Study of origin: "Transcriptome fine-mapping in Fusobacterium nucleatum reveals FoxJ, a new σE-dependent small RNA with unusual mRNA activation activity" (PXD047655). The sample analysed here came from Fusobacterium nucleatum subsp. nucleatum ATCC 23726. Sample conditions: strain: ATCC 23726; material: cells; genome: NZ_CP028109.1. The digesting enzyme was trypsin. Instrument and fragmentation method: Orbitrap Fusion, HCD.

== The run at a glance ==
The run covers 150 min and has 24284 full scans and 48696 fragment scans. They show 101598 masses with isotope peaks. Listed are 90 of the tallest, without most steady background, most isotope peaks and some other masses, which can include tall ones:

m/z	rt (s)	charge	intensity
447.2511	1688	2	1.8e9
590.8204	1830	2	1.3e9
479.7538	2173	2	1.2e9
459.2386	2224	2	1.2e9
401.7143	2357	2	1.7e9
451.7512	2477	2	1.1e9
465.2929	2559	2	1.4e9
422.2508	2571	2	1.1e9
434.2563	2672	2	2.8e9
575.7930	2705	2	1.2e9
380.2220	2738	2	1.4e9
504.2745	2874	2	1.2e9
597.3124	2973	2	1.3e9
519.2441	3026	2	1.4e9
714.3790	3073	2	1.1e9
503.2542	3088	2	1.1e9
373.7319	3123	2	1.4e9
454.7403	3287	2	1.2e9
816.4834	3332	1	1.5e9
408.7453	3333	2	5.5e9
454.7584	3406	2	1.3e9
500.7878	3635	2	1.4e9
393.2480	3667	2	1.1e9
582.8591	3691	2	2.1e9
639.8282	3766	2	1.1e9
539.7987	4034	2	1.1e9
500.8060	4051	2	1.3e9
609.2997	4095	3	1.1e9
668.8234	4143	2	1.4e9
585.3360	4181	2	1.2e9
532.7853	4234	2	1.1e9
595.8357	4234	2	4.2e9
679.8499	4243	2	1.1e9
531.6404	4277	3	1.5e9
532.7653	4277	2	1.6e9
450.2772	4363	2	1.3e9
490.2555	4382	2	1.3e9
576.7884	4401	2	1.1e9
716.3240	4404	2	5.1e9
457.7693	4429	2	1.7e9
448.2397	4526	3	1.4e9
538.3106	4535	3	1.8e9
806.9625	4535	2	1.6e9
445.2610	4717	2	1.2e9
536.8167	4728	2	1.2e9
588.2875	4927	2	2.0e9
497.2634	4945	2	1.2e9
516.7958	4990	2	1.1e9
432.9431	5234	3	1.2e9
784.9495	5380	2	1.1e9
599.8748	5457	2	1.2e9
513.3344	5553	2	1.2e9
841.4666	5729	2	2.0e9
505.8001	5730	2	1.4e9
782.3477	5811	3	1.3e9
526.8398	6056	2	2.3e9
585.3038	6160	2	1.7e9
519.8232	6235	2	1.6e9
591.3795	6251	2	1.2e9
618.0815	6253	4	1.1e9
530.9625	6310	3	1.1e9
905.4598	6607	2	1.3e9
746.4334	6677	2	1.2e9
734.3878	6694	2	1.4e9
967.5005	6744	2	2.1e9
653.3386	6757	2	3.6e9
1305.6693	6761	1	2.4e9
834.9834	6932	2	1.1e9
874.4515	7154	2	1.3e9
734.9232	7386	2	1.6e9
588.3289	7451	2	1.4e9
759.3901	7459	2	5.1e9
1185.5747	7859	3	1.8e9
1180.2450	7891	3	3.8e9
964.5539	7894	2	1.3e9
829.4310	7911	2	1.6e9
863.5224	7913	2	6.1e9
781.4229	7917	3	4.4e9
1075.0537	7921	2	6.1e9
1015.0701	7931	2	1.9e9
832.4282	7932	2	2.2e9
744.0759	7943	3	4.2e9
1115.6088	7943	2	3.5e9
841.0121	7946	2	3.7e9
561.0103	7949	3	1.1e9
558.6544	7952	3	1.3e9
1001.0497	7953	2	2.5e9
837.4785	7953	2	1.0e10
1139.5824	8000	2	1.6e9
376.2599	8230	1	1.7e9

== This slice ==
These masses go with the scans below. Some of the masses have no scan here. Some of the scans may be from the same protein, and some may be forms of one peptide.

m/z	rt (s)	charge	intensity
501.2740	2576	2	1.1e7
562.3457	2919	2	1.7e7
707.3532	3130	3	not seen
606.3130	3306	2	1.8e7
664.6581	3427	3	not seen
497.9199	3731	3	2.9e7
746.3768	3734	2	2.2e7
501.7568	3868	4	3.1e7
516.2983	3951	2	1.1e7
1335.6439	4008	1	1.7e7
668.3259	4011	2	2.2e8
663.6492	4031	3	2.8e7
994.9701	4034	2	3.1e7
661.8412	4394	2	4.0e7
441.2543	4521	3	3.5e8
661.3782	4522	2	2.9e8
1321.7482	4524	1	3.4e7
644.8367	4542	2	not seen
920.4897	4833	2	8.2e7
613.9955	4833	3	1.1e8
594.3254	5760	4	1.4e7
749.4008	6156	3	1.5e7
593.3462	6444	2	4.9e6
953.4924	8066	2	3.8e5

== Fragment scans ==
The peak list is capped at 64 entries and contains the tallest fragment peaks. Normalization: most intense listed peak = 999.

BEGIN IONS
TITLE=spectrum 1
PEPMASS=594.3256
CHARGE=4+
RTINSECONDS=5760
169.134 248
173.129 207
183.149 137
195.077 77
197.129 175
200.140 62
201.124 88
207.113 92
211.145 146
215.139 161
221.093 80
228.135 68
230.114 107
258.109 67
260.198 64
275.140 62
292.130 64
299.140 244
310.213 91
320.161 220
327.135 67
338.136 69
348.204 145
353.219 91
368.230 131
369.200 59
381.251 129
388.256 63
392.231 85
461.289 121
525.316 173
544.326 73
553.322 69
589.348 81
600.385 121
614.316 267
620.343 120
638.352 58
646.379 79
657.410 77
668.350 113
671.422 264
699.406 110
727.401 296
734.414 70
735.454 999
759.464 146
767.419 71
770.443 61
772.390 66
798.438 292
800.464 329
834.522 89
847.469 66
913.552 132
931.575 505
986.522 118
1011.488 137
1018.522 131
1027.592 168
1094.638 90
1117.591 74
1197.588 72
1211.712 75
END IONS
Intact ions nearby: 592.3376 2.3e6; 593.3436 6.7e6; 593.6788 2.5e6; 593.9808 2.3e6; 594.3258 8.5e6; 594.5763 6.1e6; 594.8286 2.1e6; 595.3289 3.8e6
Interpreted peaks:
388.26: y3 +LQK
525.32: y4 +H
735.45: y6 +PL
368.23: y6²⁺
834.52: y7 +V
931.58: y8 +P
1094.64: y9 +Y
614.32: b6
727.40: b7 +I
798.44: b8 +A
1018.52: b10 +YG
1117.59: b11 +V
699.41: a7
770.44: a8
292.13: AYG internal
310.21: VPL internal
320.16: YGV internal
348.20: PLH internal
461.29: PLHL internal
544.33: PVPLH internal
589.35: PLHLQ internal
657.41: PVPLHL internal
Ranking:
#1 KLDEAGIAYGVYYPVPLHLQK, confident, 99%
From: DegT/DnrJ/EryC1/StrS aminotransferase family protein (degT, D5RFH1)
Likely interfering peptide: QEPLVAINIEASIRPK/3 at m/z 593.34, with b2 258.11, y5 600.39, b6 638.35, y6 671.42, y7 800.46, y8 913.55, y9 1027.59, y11 1211.71

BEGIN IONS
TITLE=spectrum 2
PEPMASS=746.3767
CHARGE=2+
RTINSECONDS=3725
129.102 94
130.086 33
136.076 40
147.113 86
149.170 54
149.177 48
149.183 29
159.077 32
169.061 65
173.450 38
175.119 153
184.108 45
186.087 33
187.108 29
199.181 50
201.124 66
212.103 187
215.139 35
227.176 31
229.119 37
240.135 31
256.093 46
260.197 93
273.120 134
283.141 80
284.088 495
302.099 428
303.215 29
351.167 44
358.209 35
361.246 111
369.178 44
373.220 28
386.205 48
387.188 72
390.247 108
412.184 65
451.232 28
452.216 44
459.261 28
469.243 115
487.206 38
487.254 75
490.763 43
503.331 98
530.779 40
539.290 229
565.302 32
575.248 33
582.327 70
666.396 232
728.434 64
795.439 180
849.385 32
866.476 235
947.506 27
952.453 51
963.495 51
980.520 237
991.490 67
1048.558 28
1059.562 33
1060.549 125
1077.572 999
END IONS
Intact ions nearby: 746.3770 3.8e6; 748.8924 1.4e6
Interpreted peaks:
175.12: y1 +R
303.22: y2 +K
390.25: y3 +S
503.33: y4 +L
666.40: y5 +Y
795.44: y6 +E
866.48: y7 +A
980.52: y8 +N
490.76: y8²⁺
1077.57: y9 +P
539.29: y9²⁺
302.10: b3 +EGD
373.22: y3-NH3
963.50: y8-NH3
1059.56: y9-H2O
1060.55: y9-NH3
530.78: y9-NH3²⁺
169.06: b2-H2O
284.09: b3-H2O
159.08: a2
184.11: PN-CO internal
186.09: NA internal
201.12: LS internal
212.10: PN internal
229.12: DL internal
283.14: PNA internal
412.18: PNAE internal
575.25: PNAEY internal
136.08: imm Y
Ranking:
#1 EGDLPNAEYLSKR, confident, 99%
From: DegT/DnrJ/EryC1/StrS aminotransferase family protein (degT, D5RFH1)

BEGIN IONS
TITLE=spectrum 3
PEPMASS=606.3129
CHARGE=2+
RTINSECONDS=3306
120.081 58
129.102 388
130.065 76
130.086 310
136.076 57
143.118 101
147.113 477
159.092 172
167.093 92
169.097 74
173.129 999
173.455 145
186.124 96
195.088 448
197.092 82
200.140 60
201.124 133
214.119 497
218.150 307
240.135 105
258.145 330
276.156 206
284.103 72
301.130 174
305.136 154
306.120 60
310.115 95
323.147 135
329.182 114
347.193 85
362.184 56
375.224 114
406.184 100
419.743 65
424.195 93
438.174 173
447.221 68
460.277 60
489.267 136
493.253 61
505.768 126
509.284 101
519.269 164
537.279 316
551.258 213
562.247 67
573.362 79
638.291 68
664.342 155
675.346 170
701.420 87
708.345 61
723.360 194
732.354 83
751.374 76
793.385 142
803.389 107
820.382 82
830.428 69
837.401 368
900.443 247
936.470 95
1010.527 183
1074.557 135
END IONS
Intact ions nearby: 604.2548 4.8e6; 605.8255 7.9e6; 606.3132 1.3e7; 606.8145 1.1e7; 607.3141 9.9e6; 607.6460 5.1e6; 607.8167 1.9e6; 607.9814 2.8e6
Interpreted peaks:
147.11: y1 +K
276.16: y2 +E
375.22: y3 +V
489.27: y4 +N
675.35: y5 +W
1074.56: y9
195.09: b2 +HG
323.15: b3 +Q
424.20: b4 +T
537.28: b5 +I
723.36: b6 +W
362.18: b6²⁺
837.40: b7 +N
936.47: b8 +V
129.10: y1-H2O
130.09: y1-NH3
258.15: y2-H2O
305.14: b3-H2O
306.12: b3-NH3
406.18: b4-H2O
519.27: b5-H2O
820.38: b7-NH3
167.09: a2
509.28: a5
301.13: WN internal
159.09: imm W
Ranking:
#1 HGQTIWNVEK, confident, 99%
From: Phosphoglycerate mutase family protein (HMPREF0397_1362, D5RDS7)
Likely interfering peptide: VNVPAGIDDGQK/2 at m/z 606.81, with b2 214.12, y4 447.22, y5 562.25, y7 732.35, y8 803.39, y9 900.44

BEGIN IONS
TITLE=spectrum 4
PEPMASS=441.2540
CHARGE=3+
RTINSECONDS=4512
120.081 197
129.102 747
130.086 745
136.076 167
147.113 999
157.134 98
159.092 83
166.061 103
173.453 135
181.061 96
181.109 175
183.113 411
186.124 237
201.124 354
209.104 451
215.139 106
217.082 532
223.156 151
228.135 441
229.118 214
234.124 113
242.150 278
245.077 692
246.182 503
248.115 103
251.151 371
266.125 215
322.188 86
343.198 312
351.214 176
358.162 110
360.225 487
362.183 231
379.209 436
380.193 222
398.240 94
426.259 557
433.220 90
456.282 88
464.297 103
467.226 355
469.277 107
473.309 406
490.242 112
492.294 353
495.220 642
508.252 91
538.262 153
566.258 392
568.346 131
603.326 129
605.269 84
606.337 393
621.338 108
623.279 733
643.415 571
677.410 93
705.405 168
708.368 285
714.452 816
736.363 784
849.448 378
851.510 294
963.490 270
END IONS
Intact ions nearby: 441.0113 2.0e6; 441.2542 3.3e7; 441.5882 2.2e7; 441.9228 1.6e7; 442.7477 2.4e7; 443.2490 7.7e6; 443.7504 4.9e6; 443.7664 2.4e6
Interpreted peaks:
147.11: y1 +K
246.18: y2 +V
360.23: y3 +N
473.31: y4 +L
643.42: y6 +GI
714.45: y7 +A
851.51: y8 +H
426.26: y8²⁺
229.12: b2 +LD
358.16: b3 +E
736.36: b7
849.45: b8 +I
129.10: y1-H2O
130.09: y1-NH3
343.20: y3-NH3
456.28: y4-NH3
201.12: a2
708.37: a7
242.15: AGI internal
266.13: HAG internal
322.19: LHA internal
362.18: ELH-H2O internal
379.21: LHAG internal
380.19: ELH internal
398.24: GILN internal
495.22: DELH internal
Ranking:
#1 LDELHAGILNVK, confident, 99%
From: DegT/DnrJ/EryC1/StrS aminotransferase family protein (degT, D5RFH1)

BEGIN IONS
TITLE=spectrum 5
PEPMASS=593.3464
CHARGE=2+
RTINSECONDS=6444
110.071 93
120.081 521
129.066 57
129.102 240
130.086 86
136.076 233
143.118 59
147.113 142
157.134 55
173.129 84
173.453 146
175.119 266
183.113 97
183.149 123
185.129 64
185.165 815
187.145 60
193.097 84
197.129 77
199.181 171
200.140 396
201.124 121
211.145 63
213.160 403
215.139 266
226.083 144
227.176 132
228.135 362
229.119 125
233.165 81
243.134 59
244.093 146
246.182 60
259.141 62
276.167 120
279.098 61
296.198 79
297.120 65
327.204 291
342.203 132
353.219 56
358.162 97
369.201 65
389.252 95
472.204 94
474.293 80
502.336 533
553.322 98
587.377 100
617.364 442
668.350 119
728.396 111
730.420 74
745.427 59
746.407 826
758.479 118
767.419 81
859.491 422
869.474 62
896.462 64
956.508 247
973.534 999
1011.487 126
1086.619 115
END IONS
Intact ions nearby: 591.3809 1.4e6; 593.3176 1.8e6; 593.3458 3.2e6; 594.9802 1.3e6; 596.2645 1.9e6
Interpreted peaks:
175.12: y1 +R
276.17: y2 +T
389.25: y3 +I
502.34: y4 +L
617.36: y5 +D
746.41: y6 +E
859.49: y7 +I
973.53: y8 +N
1086.62: y9 +L
213.16: b2 +VL
327.20: b3 +N
259.14: y2-NH3
728.40: y6-H2O
956.51: y8-NH3
185.17: a2
187.15: IT-CO internal
197.13: IT-H2O internal
199.18: LI-CO internal
200.14: LN-CO internal
201.12: DL-CO internal
215.14: IT internal
227.18: LI internal
228.14: LN internal
229.12: DL internal
243.13: IE internal
342.20: DLI internal
358.16: IED internal
472.20: NIED internal
Ranking:
#1 VLNIEDLITR, confident, 99%
From: ABC transporter, ATP-binding protein (fepC, D5RDR7)

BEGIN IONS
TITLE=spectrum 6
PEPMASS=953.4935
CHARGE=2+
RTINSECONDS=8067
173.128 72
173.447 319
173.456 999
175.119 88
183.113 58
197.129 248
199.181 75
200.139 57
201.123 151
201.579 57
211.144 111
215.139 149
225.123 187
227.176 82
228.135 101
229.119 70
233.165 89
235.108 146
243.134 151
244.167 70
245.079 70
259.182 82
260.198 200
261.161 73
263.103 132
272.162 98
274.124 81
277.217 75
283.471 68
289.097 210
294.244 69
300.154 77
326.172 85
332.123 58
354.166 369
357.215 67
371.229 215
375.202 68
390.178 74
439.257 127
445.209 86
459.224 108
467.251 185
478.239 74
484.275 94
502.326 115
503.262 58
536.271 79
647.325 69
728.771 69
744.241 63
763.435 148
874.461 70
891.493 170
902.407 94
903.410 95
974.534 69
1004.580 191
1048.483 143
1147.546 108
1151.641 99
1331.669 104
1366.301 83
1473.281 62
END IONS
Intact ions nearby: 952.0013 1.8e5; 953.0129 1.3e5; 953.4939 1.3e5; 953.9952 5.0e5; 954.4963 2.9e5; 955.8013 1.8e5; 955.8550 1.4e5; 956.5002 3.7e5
Interpreted peaks:
260.20: y2 +LK
502.33: y4 +IE
763.44: y6 +NF
891.49: y7 +Q
1004.58: y8 +L
1151.64: y9 +F
225.12: b2 +(-17.03)-QL
354.17: b3 +E
467.25: b4 +L
902.41: b7 +C(+57.02)QF
371.23: y3-H2O
874.46: y7-NH3
197.13: a2
326.17: a3
439.26: a4
375.20: NFI internal
390.18: QNF internal
503.26: FLQN internal
903.41: b7+i
Ranking:
#1 (-17.03)-QLELC(+57.02)QFLQNFIELK, confident, 99%
From: ABC transporter, ATP-binding protein (fepC, D5RDR7)

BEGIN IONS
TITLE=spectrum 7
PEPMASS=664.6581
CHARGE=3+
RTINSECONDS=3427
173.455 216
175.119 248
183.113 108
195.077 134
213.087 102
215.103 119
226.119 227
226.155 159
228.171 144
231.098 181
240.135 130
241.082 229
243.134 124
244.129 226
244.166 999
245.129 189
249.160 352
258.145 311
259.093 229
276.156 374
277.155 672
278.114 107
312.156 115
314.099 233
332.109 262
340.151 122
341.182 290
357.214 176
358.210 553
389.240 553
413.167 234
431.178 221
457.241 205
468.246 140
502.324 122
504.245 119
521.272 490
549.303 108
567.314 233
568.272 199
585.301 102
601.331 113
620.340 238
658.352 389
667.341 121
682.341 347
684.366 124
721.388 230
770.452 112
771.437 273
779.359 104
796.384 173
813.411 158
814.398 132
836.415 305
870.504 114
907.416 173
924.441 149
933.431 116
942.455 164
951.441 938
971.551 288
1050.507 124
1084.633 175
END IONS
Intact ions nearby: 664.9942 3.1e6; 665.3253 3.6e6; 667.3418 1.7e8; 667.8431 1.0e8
Interpreted peaks:
244.17: y2 +PK
358.21: y3 +N
521.27: y4 +Y
620.34: y5 +V
721.39: y6 +T
836.42: y7 +D
951.44: y8 +D
1050.51: y9 +V
259.09: b2 +EE
814.40: b7
942.46: b8 +Q
226.16: y2-H2O
341.18: y3-NH3
504.25: y4-NH3
933.43: y8-H2O
241.08: b2-H2O
340.15: b3-H2O
468.25: b4-H2O
567.31: b5-H2O
682.34: b6-H2O
796.38: b7-H2O
924.44: b8-H2O
231.10: a2
215.10: VD internal
228.17: VK internal
278.11: YN internal
314.10: DDT-H2O internal
332.11: DDT internal
357.21: EVK internal
431.18: VDDT internal
457.24: KVDN internal
Ranking:
#1 EEVKVDNQVDDTVYNPK, confident, 99%
From: DegT/DnrJ/EryC1/StrS aminotransferase family protein (degT, D5RFH1)

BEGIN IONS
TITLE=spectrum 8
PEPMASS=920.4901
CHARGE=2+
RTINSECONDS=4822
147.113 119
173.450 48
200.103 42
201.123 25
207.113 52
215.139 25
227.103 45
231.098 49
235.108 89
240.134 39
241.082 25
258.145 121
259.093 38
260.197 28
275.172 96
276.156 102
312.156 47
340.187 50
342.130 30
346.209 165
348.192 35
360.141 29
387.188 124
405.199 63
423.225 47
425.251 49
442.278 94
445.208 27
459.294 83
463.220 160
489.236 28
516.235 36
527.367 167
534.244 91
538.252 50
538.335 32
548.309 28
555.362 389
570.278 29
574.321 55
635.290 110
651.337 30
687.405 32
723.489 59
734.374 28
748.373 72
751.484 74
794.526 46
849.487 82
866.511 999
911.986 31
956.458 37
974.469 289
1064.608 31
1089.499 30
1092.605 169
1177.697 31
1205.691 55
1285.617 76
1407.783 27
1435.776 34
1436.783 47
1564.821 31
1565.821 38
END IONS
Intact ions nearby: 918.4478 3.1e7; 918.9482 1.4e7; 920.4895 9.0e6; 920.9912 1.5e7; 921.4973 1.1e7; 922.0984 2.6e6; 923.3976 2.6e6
Interpreted peaks:
147.11: y1 +K
276.16: y2 +E
405.20: y3 +E
534.24: y4 +E
635.29: y5 +T
748.37: y6 +L
974.47: y8 +PE
1089.50: y9 +D
1285.62: y11 +PV
442.28: b4
555.36: b5 +I
751.48: b7 +PV
866.51: b8 +D
1092.61: b10 +PE
1205.69: b11 +L
1435.78: b13 +TE
1564.82: b14 +E
258.15: y2-H2O
387.19: y3-H2O
516.24: y4-H2O
956.46: y8-H2O
425.25: b4-NH3
538.34: b5-NH3
849.49: b8-NH3
527.37: a5
723.49: a7
1064.61: a10
1177.70: a11
1407.78: a13
215.14: TL internal
227.10: PE internal
231.10: TE internal
241.08: EE-H2O internal
259.09: EE internal
312.16: PVD internal
340.19: PEL internal
342.13: DPE internal
360.14: TEE internal
538.25: PVDPE internal
570.28: PELTE internal
651.34: PVDPEL internal
1436.78: b13+i
1565.82: b14+i
Ranking:
#1 RTLAIPVDPELTEEEK, confident, 99%
From: DegT/DnrJ/EryC1/StrS aminotransferase family protein (degT, D5RFH1)

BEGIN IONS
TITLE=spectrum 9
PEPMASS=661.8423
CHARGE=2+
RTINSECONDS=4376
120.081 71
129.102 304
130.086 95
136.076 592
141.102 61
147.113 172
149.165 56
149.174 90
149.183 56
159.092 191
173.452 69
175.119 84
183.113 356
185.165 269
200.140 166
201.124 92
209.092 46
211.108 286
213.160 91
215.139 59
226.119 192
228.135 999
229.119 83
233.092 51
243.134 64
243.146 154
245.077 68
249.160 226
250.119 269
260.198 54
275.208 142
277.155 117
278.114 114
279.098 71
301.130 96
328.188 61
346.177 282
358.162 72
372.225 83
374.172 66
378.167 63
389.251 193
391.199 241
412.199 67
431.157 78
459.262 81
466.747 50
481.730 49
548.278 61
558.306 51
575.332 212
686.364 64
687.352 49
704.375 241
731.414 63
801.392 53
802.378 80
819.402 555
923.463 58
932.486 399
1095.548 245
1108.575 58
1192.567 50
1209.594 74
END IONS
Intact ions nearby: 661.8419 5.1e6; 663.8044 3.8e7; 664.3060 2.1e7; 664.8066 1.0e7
Interpreted peaks:
147.11: y1 +K
275.21: y2 +K
389.25: y3 +N
575.33: y4 +W
704.38: y5 +E
819.40: y6 +D
932.49: y7 +L
466.75: y7²⁺
1095.55: y8 +Y
548.28: y8²⁺
1209.59: y9 +N
228.14: b2 +LN
391.20: b3 +Y
129.10: y1-H2O
130.09: y1-NH3
372.23: y3-NH3
558.31: y4-NH3
686.36: y5-H2O
687.35: y5-NH3
801.39: y6-H2O
802.38: y6-NH3
1192.57: y9-NH3
211.11: b2-NH3
374.17: b3-NH3
200.14: a2
201.12: LD-CO internal
229.12: LD internal
243.15: NK internal
245.08: DE internal
249.16: YL-CO internal
250.12: NY-CO internal
277.16: YL internal
278.11: NY internal
301.13: WN internal
358.16: LDE internal
431.16: DEW internal
136.08: imm Y
159.09: imm W
Ranking:
#1 LNYLDEWNKK, confident, 99%
From: DegT/DnrJ/EryC1/StrS aminotransferase family protein (degT, D5RFH1)

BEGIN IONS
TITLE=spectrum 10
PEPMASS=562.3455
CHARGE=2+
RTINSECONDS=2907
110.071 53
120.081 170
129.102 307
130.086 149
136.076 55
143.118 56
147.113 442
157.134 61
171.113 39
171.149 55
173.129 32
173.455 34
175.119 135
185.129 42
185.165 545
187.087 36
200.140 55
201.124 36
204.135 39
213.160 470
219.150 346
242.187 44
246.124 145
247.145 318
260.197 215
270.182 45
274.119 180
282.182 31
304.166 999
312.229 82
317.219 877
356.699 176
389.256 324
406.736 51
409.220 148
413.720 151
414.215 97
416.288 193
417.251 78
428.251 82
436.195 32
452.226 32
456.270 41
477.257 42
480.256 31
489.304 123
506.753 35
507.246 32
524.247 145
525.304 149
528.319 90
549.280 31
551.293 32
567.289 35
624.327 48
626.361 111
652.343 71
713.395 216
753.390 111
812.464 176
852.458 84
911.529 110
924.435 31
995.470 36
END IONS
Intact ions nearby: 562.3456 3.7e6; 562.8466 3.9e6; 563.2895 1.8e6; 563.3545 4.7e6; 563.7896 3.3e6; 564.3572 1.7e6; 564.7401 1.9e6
Interpreted peaks:
147.11: y1 +K
260.20: y2 +L
489.30: y5 +GAT
626.36: y6 +H
713.40: y7 +S
812.46: y8 +V
406.74: y8²⁺
911.53: y9 +V
456.27: y9²⁺
213.16: b2 +VL
312.23: b3 +V
129.10: y1-H2O
130.09: y1-NH3
242.19: y2-H2O
185.17: a2
110.07: imm H
Ranking:
#1 VLVVSHGATLK, confident, 99%
From: Phosphoglycerate mutase family protein (HMPREF0397_1362, D5RDS7)

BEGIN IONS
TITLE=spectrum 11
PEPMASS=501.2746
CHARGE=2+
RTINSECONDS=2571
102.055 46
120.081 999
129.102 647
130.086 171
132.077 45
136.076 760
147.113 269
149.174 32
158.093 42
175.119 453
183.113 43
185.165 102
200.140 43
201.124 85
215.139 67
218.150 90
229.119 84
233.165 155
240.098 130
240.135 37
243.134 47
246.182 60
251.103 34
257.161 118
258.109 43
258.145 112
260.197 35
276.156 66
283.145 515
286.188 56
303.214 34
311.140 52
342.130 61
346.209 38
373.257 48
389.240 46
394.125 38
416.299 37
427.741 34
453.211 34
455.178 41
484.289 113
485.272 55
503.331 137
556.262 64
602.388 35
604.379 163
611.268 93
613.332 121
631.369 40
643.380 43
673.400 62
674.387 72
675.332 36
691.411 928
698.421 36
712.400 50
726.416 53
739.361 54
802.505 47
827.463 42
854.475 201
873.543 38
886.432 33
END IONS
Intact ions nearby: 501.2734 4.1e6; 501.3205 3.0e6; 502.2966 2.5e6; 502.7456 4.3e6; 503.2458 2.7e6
Interpreted peaks:
175.12: y1 +R
303.21: y2 +K
416.30: y3 +L
503.33: y4 +S
604.38: y5 +T
691.41: y6 +S
346.21: y6²⁺
854.48: y7 +Y
427.74: y7²⁺
311.14: b2 +FY
158.09: y1-NH3
286.19: y2-NH3
673.40: y6-H2O
674.39: y6-NH3
283.15: a2
183.11: SL-H2O internal
201.12: SL internal
251.10: YS internal
120.08: imm F
136.08: imm Y
Ranking:
#1 FYSTSLKR, confident, 99%
From: Phosphoglycerate mutase family protein (HMPREF0397_1362, D5RDS7)

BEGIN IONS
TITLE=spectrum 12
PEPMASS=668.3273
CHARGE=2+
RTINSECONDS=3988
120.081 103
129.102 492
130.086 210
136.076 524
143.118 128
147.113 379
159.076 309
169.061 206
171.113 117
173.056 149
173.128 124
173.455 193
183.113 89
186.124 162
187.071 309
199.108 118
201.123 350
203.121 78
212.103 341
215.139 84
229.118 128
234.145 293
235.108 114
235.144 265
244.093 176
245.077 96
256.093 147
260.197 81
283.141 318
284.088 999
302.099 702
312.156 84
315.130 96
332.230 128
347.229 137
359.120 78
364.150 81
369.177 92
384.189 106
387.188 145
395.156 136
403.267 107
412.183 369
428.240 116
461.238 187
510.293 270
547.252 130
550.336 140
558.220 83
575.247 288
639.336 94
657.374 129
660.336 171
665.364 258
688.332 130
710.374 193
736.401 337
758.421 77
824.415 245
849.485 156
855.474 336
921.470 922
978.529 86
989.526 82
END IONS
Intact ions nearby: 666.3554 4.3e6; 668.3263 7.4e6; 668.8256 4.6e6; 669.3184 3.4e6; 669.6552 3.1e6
Against scan 2, the neutral mass is about 156.10 Da lighter. Shared peaks include scan 2's b3. Moved by the same mass: scan 2's y2 to 147.11 (y1 here), y3 to 234.15 (y2 here), y4 to 347.23 (y3 here), y5 to 510.29 (y4 here), y6 to 639.34 (y5 here).
Interpreted peaks:
147.11: y1 +K
234.15: y2 +S
347.23: y3 +L
510.29: y4 +Y
639.34: y5 +E
710.37: y6 +A
824.42: y7 +N
921.47: y8 +P
461.24: y8²⁺
187.07: b2 +EG
302.10: b3 +D
129.10: y1-H2O
130.09: y1-NH3
169.06: b2-H2O
284.09: b3-H2O
159.08: a2
173.06: GD internal
173.13: LS-CO internal
183.11: LS-H2O internal
201.12: LS internal
212.10: PN internal
229.12: DL internal
283.14: PNA internal
315.13: NAE internal
364.15: AEY internal
412.18: PNAE internal
575.25: PNAEY internal
688.33: PNAEYL internal
136.08: imm Y
Ranking:
#1 EGDLPNAEYLSK, confident, 99%
From: DegT/DnrJ/EryC1/StrS aminotransferase family protein (degT, D5RFH1)
Likely interfering peptide: DAGDELADFAGKK/2 at m/z 668.83, with b3 244.09, y3 332.23, b4 359.12, y4 403.27, y5 550.34, y6 665.36, y7 736.40, y8 849.49, y9 978.53

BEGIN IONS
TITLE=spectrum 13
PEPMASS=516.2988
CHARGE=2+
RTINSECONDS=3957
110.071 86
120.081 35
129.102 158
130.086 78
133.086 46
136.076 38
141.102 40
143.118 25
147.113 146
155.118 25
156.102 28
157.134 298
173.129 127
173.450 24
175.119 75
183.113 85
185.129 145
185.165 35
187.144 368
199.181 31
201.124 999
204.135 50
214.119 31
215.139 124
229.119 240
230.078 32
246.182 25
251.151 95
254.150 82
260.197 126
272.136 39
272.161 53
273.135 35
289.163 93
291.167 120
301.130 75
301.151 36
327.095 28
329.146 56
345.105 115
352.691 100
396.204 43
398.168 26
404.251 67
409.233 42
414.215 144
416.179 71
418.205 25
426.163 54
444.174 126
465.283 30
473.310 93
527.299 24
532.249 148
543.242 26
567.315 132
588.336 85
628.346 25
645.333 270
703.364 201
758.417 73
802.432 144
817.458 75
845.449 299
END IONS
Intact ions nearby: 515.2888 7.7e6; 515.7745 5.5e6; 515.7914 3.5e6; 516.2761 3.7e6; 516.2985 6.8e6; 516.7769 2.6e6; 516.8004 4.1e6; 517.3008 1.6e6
Interpreted peaks:
147.11: y1 +K
204.14: y2 +G
291.17: y3 +S
404.25: y4 +I
567.32: y5 +Y
352.69: y6²⁺ +H
817.46: y7 +L
409.23: y7²⁺
215.14: b2 +TL
465.28: b4 +LH
628.35: b5 +Y
129.10: y1-H2O
130.09: y1-NH3
187.14: a2
414.22: LHY internal
527.30: LLHY internal
110.07: imm H
136.08: imm Y
Ranking:
#1 TLLHYISGK, confident, 99%
From: Phosphoglycerate mutase family protein (HMPREF0397_1362, D5RDS7)
Likely interfering peptide: ALSILNENR/2 at m/z 515.29, with y1 175.12, b2 185.13, b3 272.16, y2 289.16, y3 418.21, y4 532.25, y5 645.33, y6 758.42, y7 845.45

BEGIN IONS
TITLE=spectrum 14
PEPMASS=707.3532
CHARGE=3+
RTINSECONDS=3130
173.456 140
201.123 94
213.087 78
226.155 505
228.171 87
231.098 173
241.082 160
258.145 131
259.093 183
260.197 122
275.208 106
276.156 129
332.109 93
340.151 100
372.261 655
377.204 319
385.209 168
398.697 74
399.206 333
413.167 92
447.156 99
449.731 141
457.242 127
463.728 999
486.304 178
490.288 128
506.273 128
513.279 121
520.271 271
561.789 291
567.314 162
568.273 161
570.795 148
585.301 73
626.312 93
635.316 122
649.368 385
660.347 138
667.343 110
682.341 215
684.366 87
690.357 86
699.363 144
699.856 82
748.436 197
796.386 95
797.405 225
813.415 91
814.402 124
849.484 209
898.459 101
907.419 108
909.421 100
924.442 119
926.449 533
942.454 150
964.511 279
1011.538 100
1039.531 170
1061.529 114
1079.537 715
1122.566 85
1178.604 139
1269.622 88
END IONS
Relative to scan 7, the neutral mass is about 128.09 Da heavier. Shared peaks include that scan's b2, b7 and b8. Shifted by that mass: scan 7's y2 to 372.26 (y3 here), y3 to 486.30 (y4 here), y4 to 649.37 (y5 here), y5 to 748.44 (y6 here), y6 to 849.48 (y7 here).
Interpreted peaks:
275.21: y2 +KK
372.26: y3 +P
486.30: y4 +N
649.37: y5 +Y
748.44: y6 +V
849.48: y7 +T
964.51: y8 +D
1079.54: y9 +D
1178.60: y10 +V
259.09: b2 +EE
814.40: b7
942.45: b8 +Q
1061.53: y9-H2O
241.08: b2-H2O
340.15: b3-H2O
567.31: b5-H2O
682.34: b6-H2O
796.39: b7-H2O
398.70: b7-H2O²⁺
924.44: b8-H2O
231.10: a2
332.11: DDT internal
457.24: KVDN internal
Ranking:
#1 EEVKVDNQVDDTVYNPKK, confident, 99%
From: DegT/DnrJ/EryC1/StrS aminotransferase family protein (degT, D5RFH1)

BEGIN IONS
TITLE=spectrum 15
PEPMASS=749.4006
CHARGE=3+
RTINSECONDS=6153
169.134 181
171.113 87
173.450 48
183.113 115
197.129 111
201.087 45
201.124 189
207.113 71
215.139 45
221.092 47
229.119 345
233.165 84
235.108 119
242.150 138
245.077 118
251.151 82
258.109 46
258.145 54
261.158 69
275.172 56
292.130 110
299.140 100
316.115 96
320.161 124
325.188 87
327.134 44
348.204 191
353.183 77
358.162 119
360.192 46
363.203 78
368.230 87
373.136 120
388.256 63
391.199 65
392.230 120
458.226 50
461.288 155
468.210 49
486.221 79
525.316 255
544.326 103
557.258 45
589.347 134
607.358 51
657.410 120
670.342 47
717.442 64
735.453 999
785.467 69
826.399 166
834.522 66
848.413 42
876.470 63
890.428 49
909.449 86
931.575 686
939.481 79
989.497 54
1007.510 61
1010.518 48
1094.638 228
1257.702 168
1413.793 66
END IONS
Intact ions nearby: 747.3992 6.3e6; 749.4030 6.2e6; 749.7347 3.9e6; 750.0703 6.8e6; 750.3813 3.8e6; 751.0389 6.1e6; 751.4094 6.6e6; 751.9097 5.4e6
Against scan 1, this peptide measures about 128.09 Da lighter. Shared peaks include that scan's y3, y4, y6, y6²⁺, y7, y8 and y9. Moved by the same mass: scan 1's b6 to 486.22 (b5 here), b8 to 670.34 (b7 here), b10 to 890.43 (b9 here), b11 to 989.50 (b10 here).
Interpreted peaks:
275.17: y2 +QK
388.26: y3 +L
525.32: y4 +H
735.45: y6 +PL
368.23: y6²⁺
834.52: y7 +V
931.58: y8 +P
1094.64: y9 +Y
1257.70: y10 +Y
1413.79: y12 +GV
229.12: b2 +LD
358.16: b3 +E
486.22: b5 +AG
670.34: b7 +IA
890.43: b9 +YG
989.50: b10 +V
258.15: y2-NH3
468.21: b5-H2O
201.12: a2
458.23: a5
169.13: PV-CO internal
171.11: GI internal
197.13: PV internal
201.09: EA internal
207.11: AY-CO internal
221.09: YG internal
235.11: AY internal
242.15: LQ internal
245.08: DE internal
251.15: LH internal
258.11: EAG internal
292.13: AYG internal
299.14: YY-CO internal
316.12: DEA internal
320.16: YGV internal
327.13: YY internal
348.20: PLH internal
360.19: YPV internal
373.14: DEAG internal
391.20: AYGV internal
461.29: PLHL internal
544.33: PVPLH internal
589.35: PLHLQ internal
657.41: PVPLHL internal
Ranking:
#1 LDEAGIAYGVYYPVPLHLQK, confident, 99%
From: DegT/DnrJ/EryC1/StrS aminotransferase family protein (degT, D5RFH1)

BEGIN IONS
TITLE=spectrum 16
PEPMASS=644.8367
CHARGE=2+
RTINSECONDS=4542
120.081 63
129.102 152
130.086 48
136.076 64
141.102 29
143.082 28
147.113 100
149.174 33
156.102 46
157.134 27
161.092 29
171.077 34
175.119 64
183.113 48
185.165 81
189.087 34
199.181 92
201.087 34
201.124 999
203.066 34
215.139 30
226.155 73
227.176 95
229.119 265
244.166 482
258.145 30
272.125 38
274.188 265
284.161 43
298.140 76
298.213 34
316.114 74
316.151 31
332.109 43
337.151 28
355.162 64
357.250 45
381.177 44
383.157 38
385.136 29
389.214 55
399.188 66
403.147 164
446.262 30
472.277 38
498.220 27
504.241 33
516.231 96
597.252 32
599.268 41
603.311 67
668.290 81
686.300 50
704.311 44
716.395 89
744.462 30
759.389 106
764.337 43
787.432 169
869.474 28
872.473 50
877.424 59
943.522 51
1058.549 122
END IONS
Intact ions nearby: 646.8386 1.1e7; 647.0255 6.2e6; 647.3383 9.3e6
Interpreted peaks:
147.11: y1 +K
244.17: y2 +P
357.25: y3 +I
759.39: y7
872.47: y8 +L
229.12: b2 +DI
316.15: b3 +S
129.10: y1-H2O
130.09: y1-NH3
226.16: y2-H2O
298.14: b3-H2O
399.19: b4-H2O
201.12: a2
161.09: ST-CO internal
171.08: ST-H2O internal
189.09: ST internal
201.09: EA internal
203.07: SD internal
215.14: TL internal
316.11: DEA internal
332.11: SDE internal
403.15: SDEA internal
Ranking:
#1 DISTLSDEAIPK, confident, 99%
From: Phosphoglycerate mutase family protein (HMPREF0397_1362, D5RDS7)

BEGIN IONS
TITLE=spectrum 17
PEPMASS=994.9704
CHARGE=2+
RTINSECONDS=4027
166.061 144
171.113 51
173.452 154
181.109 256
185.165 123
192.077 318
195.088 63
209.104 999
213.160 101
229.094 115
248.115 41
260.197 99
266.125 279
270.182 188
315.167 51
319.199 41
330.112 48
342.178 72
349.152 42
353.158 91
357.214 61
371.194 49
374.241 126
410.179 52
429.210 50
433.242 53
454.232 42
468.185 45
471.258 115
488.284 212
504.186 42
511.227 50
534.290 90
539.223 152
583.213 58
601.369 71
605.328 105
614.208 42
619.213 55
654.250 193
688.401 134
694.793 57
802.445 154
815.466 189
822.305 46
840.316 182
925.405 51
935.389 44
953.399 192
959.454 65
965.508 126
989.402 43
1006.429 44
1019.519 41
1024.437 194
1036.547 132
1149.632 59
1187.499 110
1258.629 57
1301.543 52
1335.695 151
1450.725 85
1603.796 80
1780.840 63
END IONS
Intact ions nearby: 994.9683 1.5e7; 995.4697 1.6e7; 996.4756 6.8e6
Interpreted peaks:
260.20: y2 +IK
374.24: y3 +N
488.28: y4 +N
601.37: y5 +L
688.40: y6 +S
802.45: y7 +N
965.51: y8 +Y
1036.55: y9 +A
1149.63: y10 +I
1335.70: y12 +GE
1450.73: y13 +N(+0.98)
1780.84: y17
959.45: y18²⁺ +H
209.10: b2 +AH
266.13: b3 +G
353.16: b4 +S
410.18: b5 +G
539.22: b6 +E
654.25: b7 +N(+0.98)
840.32: b9 +GE
953.40: b10 +I
1024.44: b11 +A
1187.50: b12 +Y
1301.54: b13 +N
694.79: b14²⁺ +S
357.21: y3-NH3
471.26: y4-NH3
1019.52: y9-NH3
248.12: b3-H2O
822.31: b9-H2O
935.39: b10-H2O
1006.43: b11-H2O
181.11: a2
511.23: a6
925.41: a10
195.09: HG internal
229.09: NN internal
315.17: NSL internal
342.18: LNN internal
349.15: AYN internal
371.19: GEIA internal
429.21: NSLN internal
Ranking:
#1 AHGSGEN(+0.98)GEIAYNSLNNIK, confident, 99%
From: DegT/DnrJ/EryC1/StrS aminotransferase family protein (degT, D5RFH1)

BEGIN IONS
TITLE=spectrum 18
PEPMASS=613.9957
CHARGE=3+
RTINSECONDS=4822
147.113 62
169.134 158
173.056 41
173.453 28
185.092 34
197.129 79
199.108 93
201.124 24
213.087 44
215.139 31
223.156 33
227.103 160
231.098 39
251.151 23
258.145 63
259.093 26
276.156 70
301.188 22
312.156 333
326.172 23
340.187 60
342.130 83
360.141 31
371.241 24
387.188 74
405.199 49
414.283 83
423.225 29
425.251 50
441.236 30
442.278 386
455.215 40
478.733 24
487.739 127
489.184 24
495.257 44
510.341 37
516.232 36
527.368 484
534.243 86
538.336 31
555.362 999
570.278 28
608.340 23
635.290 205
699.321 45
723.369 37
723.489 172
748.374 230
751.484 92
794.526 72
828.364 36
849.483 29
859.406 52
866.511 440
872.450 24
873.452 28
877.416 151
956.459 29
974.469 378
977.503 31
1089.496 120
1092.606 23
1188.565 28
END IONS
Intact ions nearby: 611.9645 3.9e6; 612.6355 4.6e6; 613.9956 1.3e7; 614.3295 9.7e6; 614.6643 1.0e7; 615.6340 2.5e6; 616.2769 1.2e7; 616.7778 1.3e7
Same neutral mass as scan 8, at another charge and at about the same time. The peaks in common include that scan's y1, y2, y3, y4, y5, y6, y8 and y9.
Interpreted peaks:
147.11: y1 +K
276.16: y2 +E
405.20: y3 +E
534.24: y4 +E
635.29: y5 +T
748.37: y6 +L
877.42: y7 +E
974.47: y8 +P
487.74: y8²⁺
1089.50: y9 +D
1188.57: y10 +V
371.24: b3 +RTL
442.28: b4 +A
555.36: b5 +I
751.48: b7 +PV
866.51: b8 +D
1092.61: b10 +PE
258.15: y2-H2O
387.19: y3-H2O
516.23: y4-H2O
859.41: y7-H2O
956.46: y8-H2O
478.73: y8-H2O²⁺
425.25: b4-NH3
538.34: b5-NH3
849.48: b8-NH3
414.28: a4
527.37: a5
723.49: a7
169.13: PV-CO internal
185.09: DP-CO internal
197.13: PV internal
199.11: PE-CO internal
213.09: DP internal
215.14: TL internal
227.10: PE internal
231.10: TE internal
259.09: EE internal
312.16: PVD internal
340.19: PEL internal
342.13: DPE internal
360.14: TEE internal
441.24: PELT internal
455.22: DPEL internal
489.18: TEEE internal
570.28: PELTE internal
699.32: PELTEE internal
Ranking:
#1 RTLAIPVDPELTEEEK, confident, 99%
From: DegT/DnrJ/EryC1/StrS aminotransferase family protein (degT, D5RFH1)

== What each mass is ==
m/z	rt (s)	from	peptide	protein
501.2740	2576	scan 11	FYSTSLKR	Phosphoglycerate mutase family protein (D5RDS7)
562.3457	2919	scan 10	VLVVSHGATLK	Phosphoglycerate mutase family protein (D5RDS7)
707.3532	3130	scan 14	EEVKVDNQVDDTVYNPKK	degT
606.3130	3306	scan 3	HGQTIWNVEK	Phosphoglycerate mutase family protein (D5RDS7)
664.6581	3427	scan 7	EEVKVDNQVDDTVYNPK	degT
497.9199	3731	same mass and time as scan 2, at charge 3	EGDLPNAEYLSKR	degT
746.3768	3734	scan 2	EGDLPNAEYLSKR	degT
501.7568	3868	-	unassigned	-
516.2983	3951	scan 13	TLLHYISGK	Phosphoglycerate mutase family protein (D5RDS7)
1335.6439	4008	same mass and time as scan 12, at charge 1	EGDLPNAEYLSK	degT
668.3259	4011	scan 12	EGDLPNAEYLSK	degT
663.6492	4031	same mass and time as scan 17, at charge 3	AHGSGEN(+0.98)GEIAYNSLNNIK	degT
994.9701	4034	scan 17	AHGSGEN(+0.98)GEIAYNSLNNIK	degT
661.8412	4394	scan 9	LNYLDEWNKK	degT
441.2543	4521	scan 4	LDELHAGILNVK	degT
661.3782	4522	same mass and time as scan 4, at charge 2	LDELHAGILNVK	degT
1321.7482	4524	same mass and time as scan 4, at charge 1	LDELHAGILNVK	degT
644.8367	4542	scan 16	DISTLSDEAIPK	Phosphoglycerate mutase family protein (D5RDS7)
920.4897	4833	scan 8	RTLAIPVDPELTEEEK	degT
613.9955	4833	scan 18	RTLAIPVDPELTEEEK	degT
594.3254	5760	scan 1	KLDEAGIAYGVYYPVPLHLQK	degT
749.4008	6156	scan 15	LDEAGIAYGVYYPVPLHLQK	degT
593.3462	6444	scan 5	VLNIEDLITR	fepC
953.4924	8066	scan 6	(-17.03)-QLELC(+57.02)QFLQNFIELK	fepC

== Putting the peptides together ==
- Scans 1, 2, 4, 7, 8, 9, 12, 14, 15, 17 and 18: 10 peptides of DegT/DnrJ/EryC1/StrS aminotransferase family protein (degT, D5RFH1). These scans cover residues 220-256, 268-289, 335-355 and 364-391 of its 402 residues.
- Scans 3, 10, 11, 13 and 16: 5 peptides of Phosphoglycerate mutase family protein (HMPREF0397_1362, D5RDS7). These scans cover residues 8-17, 50-57 and 147-178 of its 206 residues.
- Scans 5 and 6: 2 peptides of ABC transporter, ATP-binding protein (fepC, D5RDR7). These scans cover residues 122-131 and 171-185 of its 259 residues.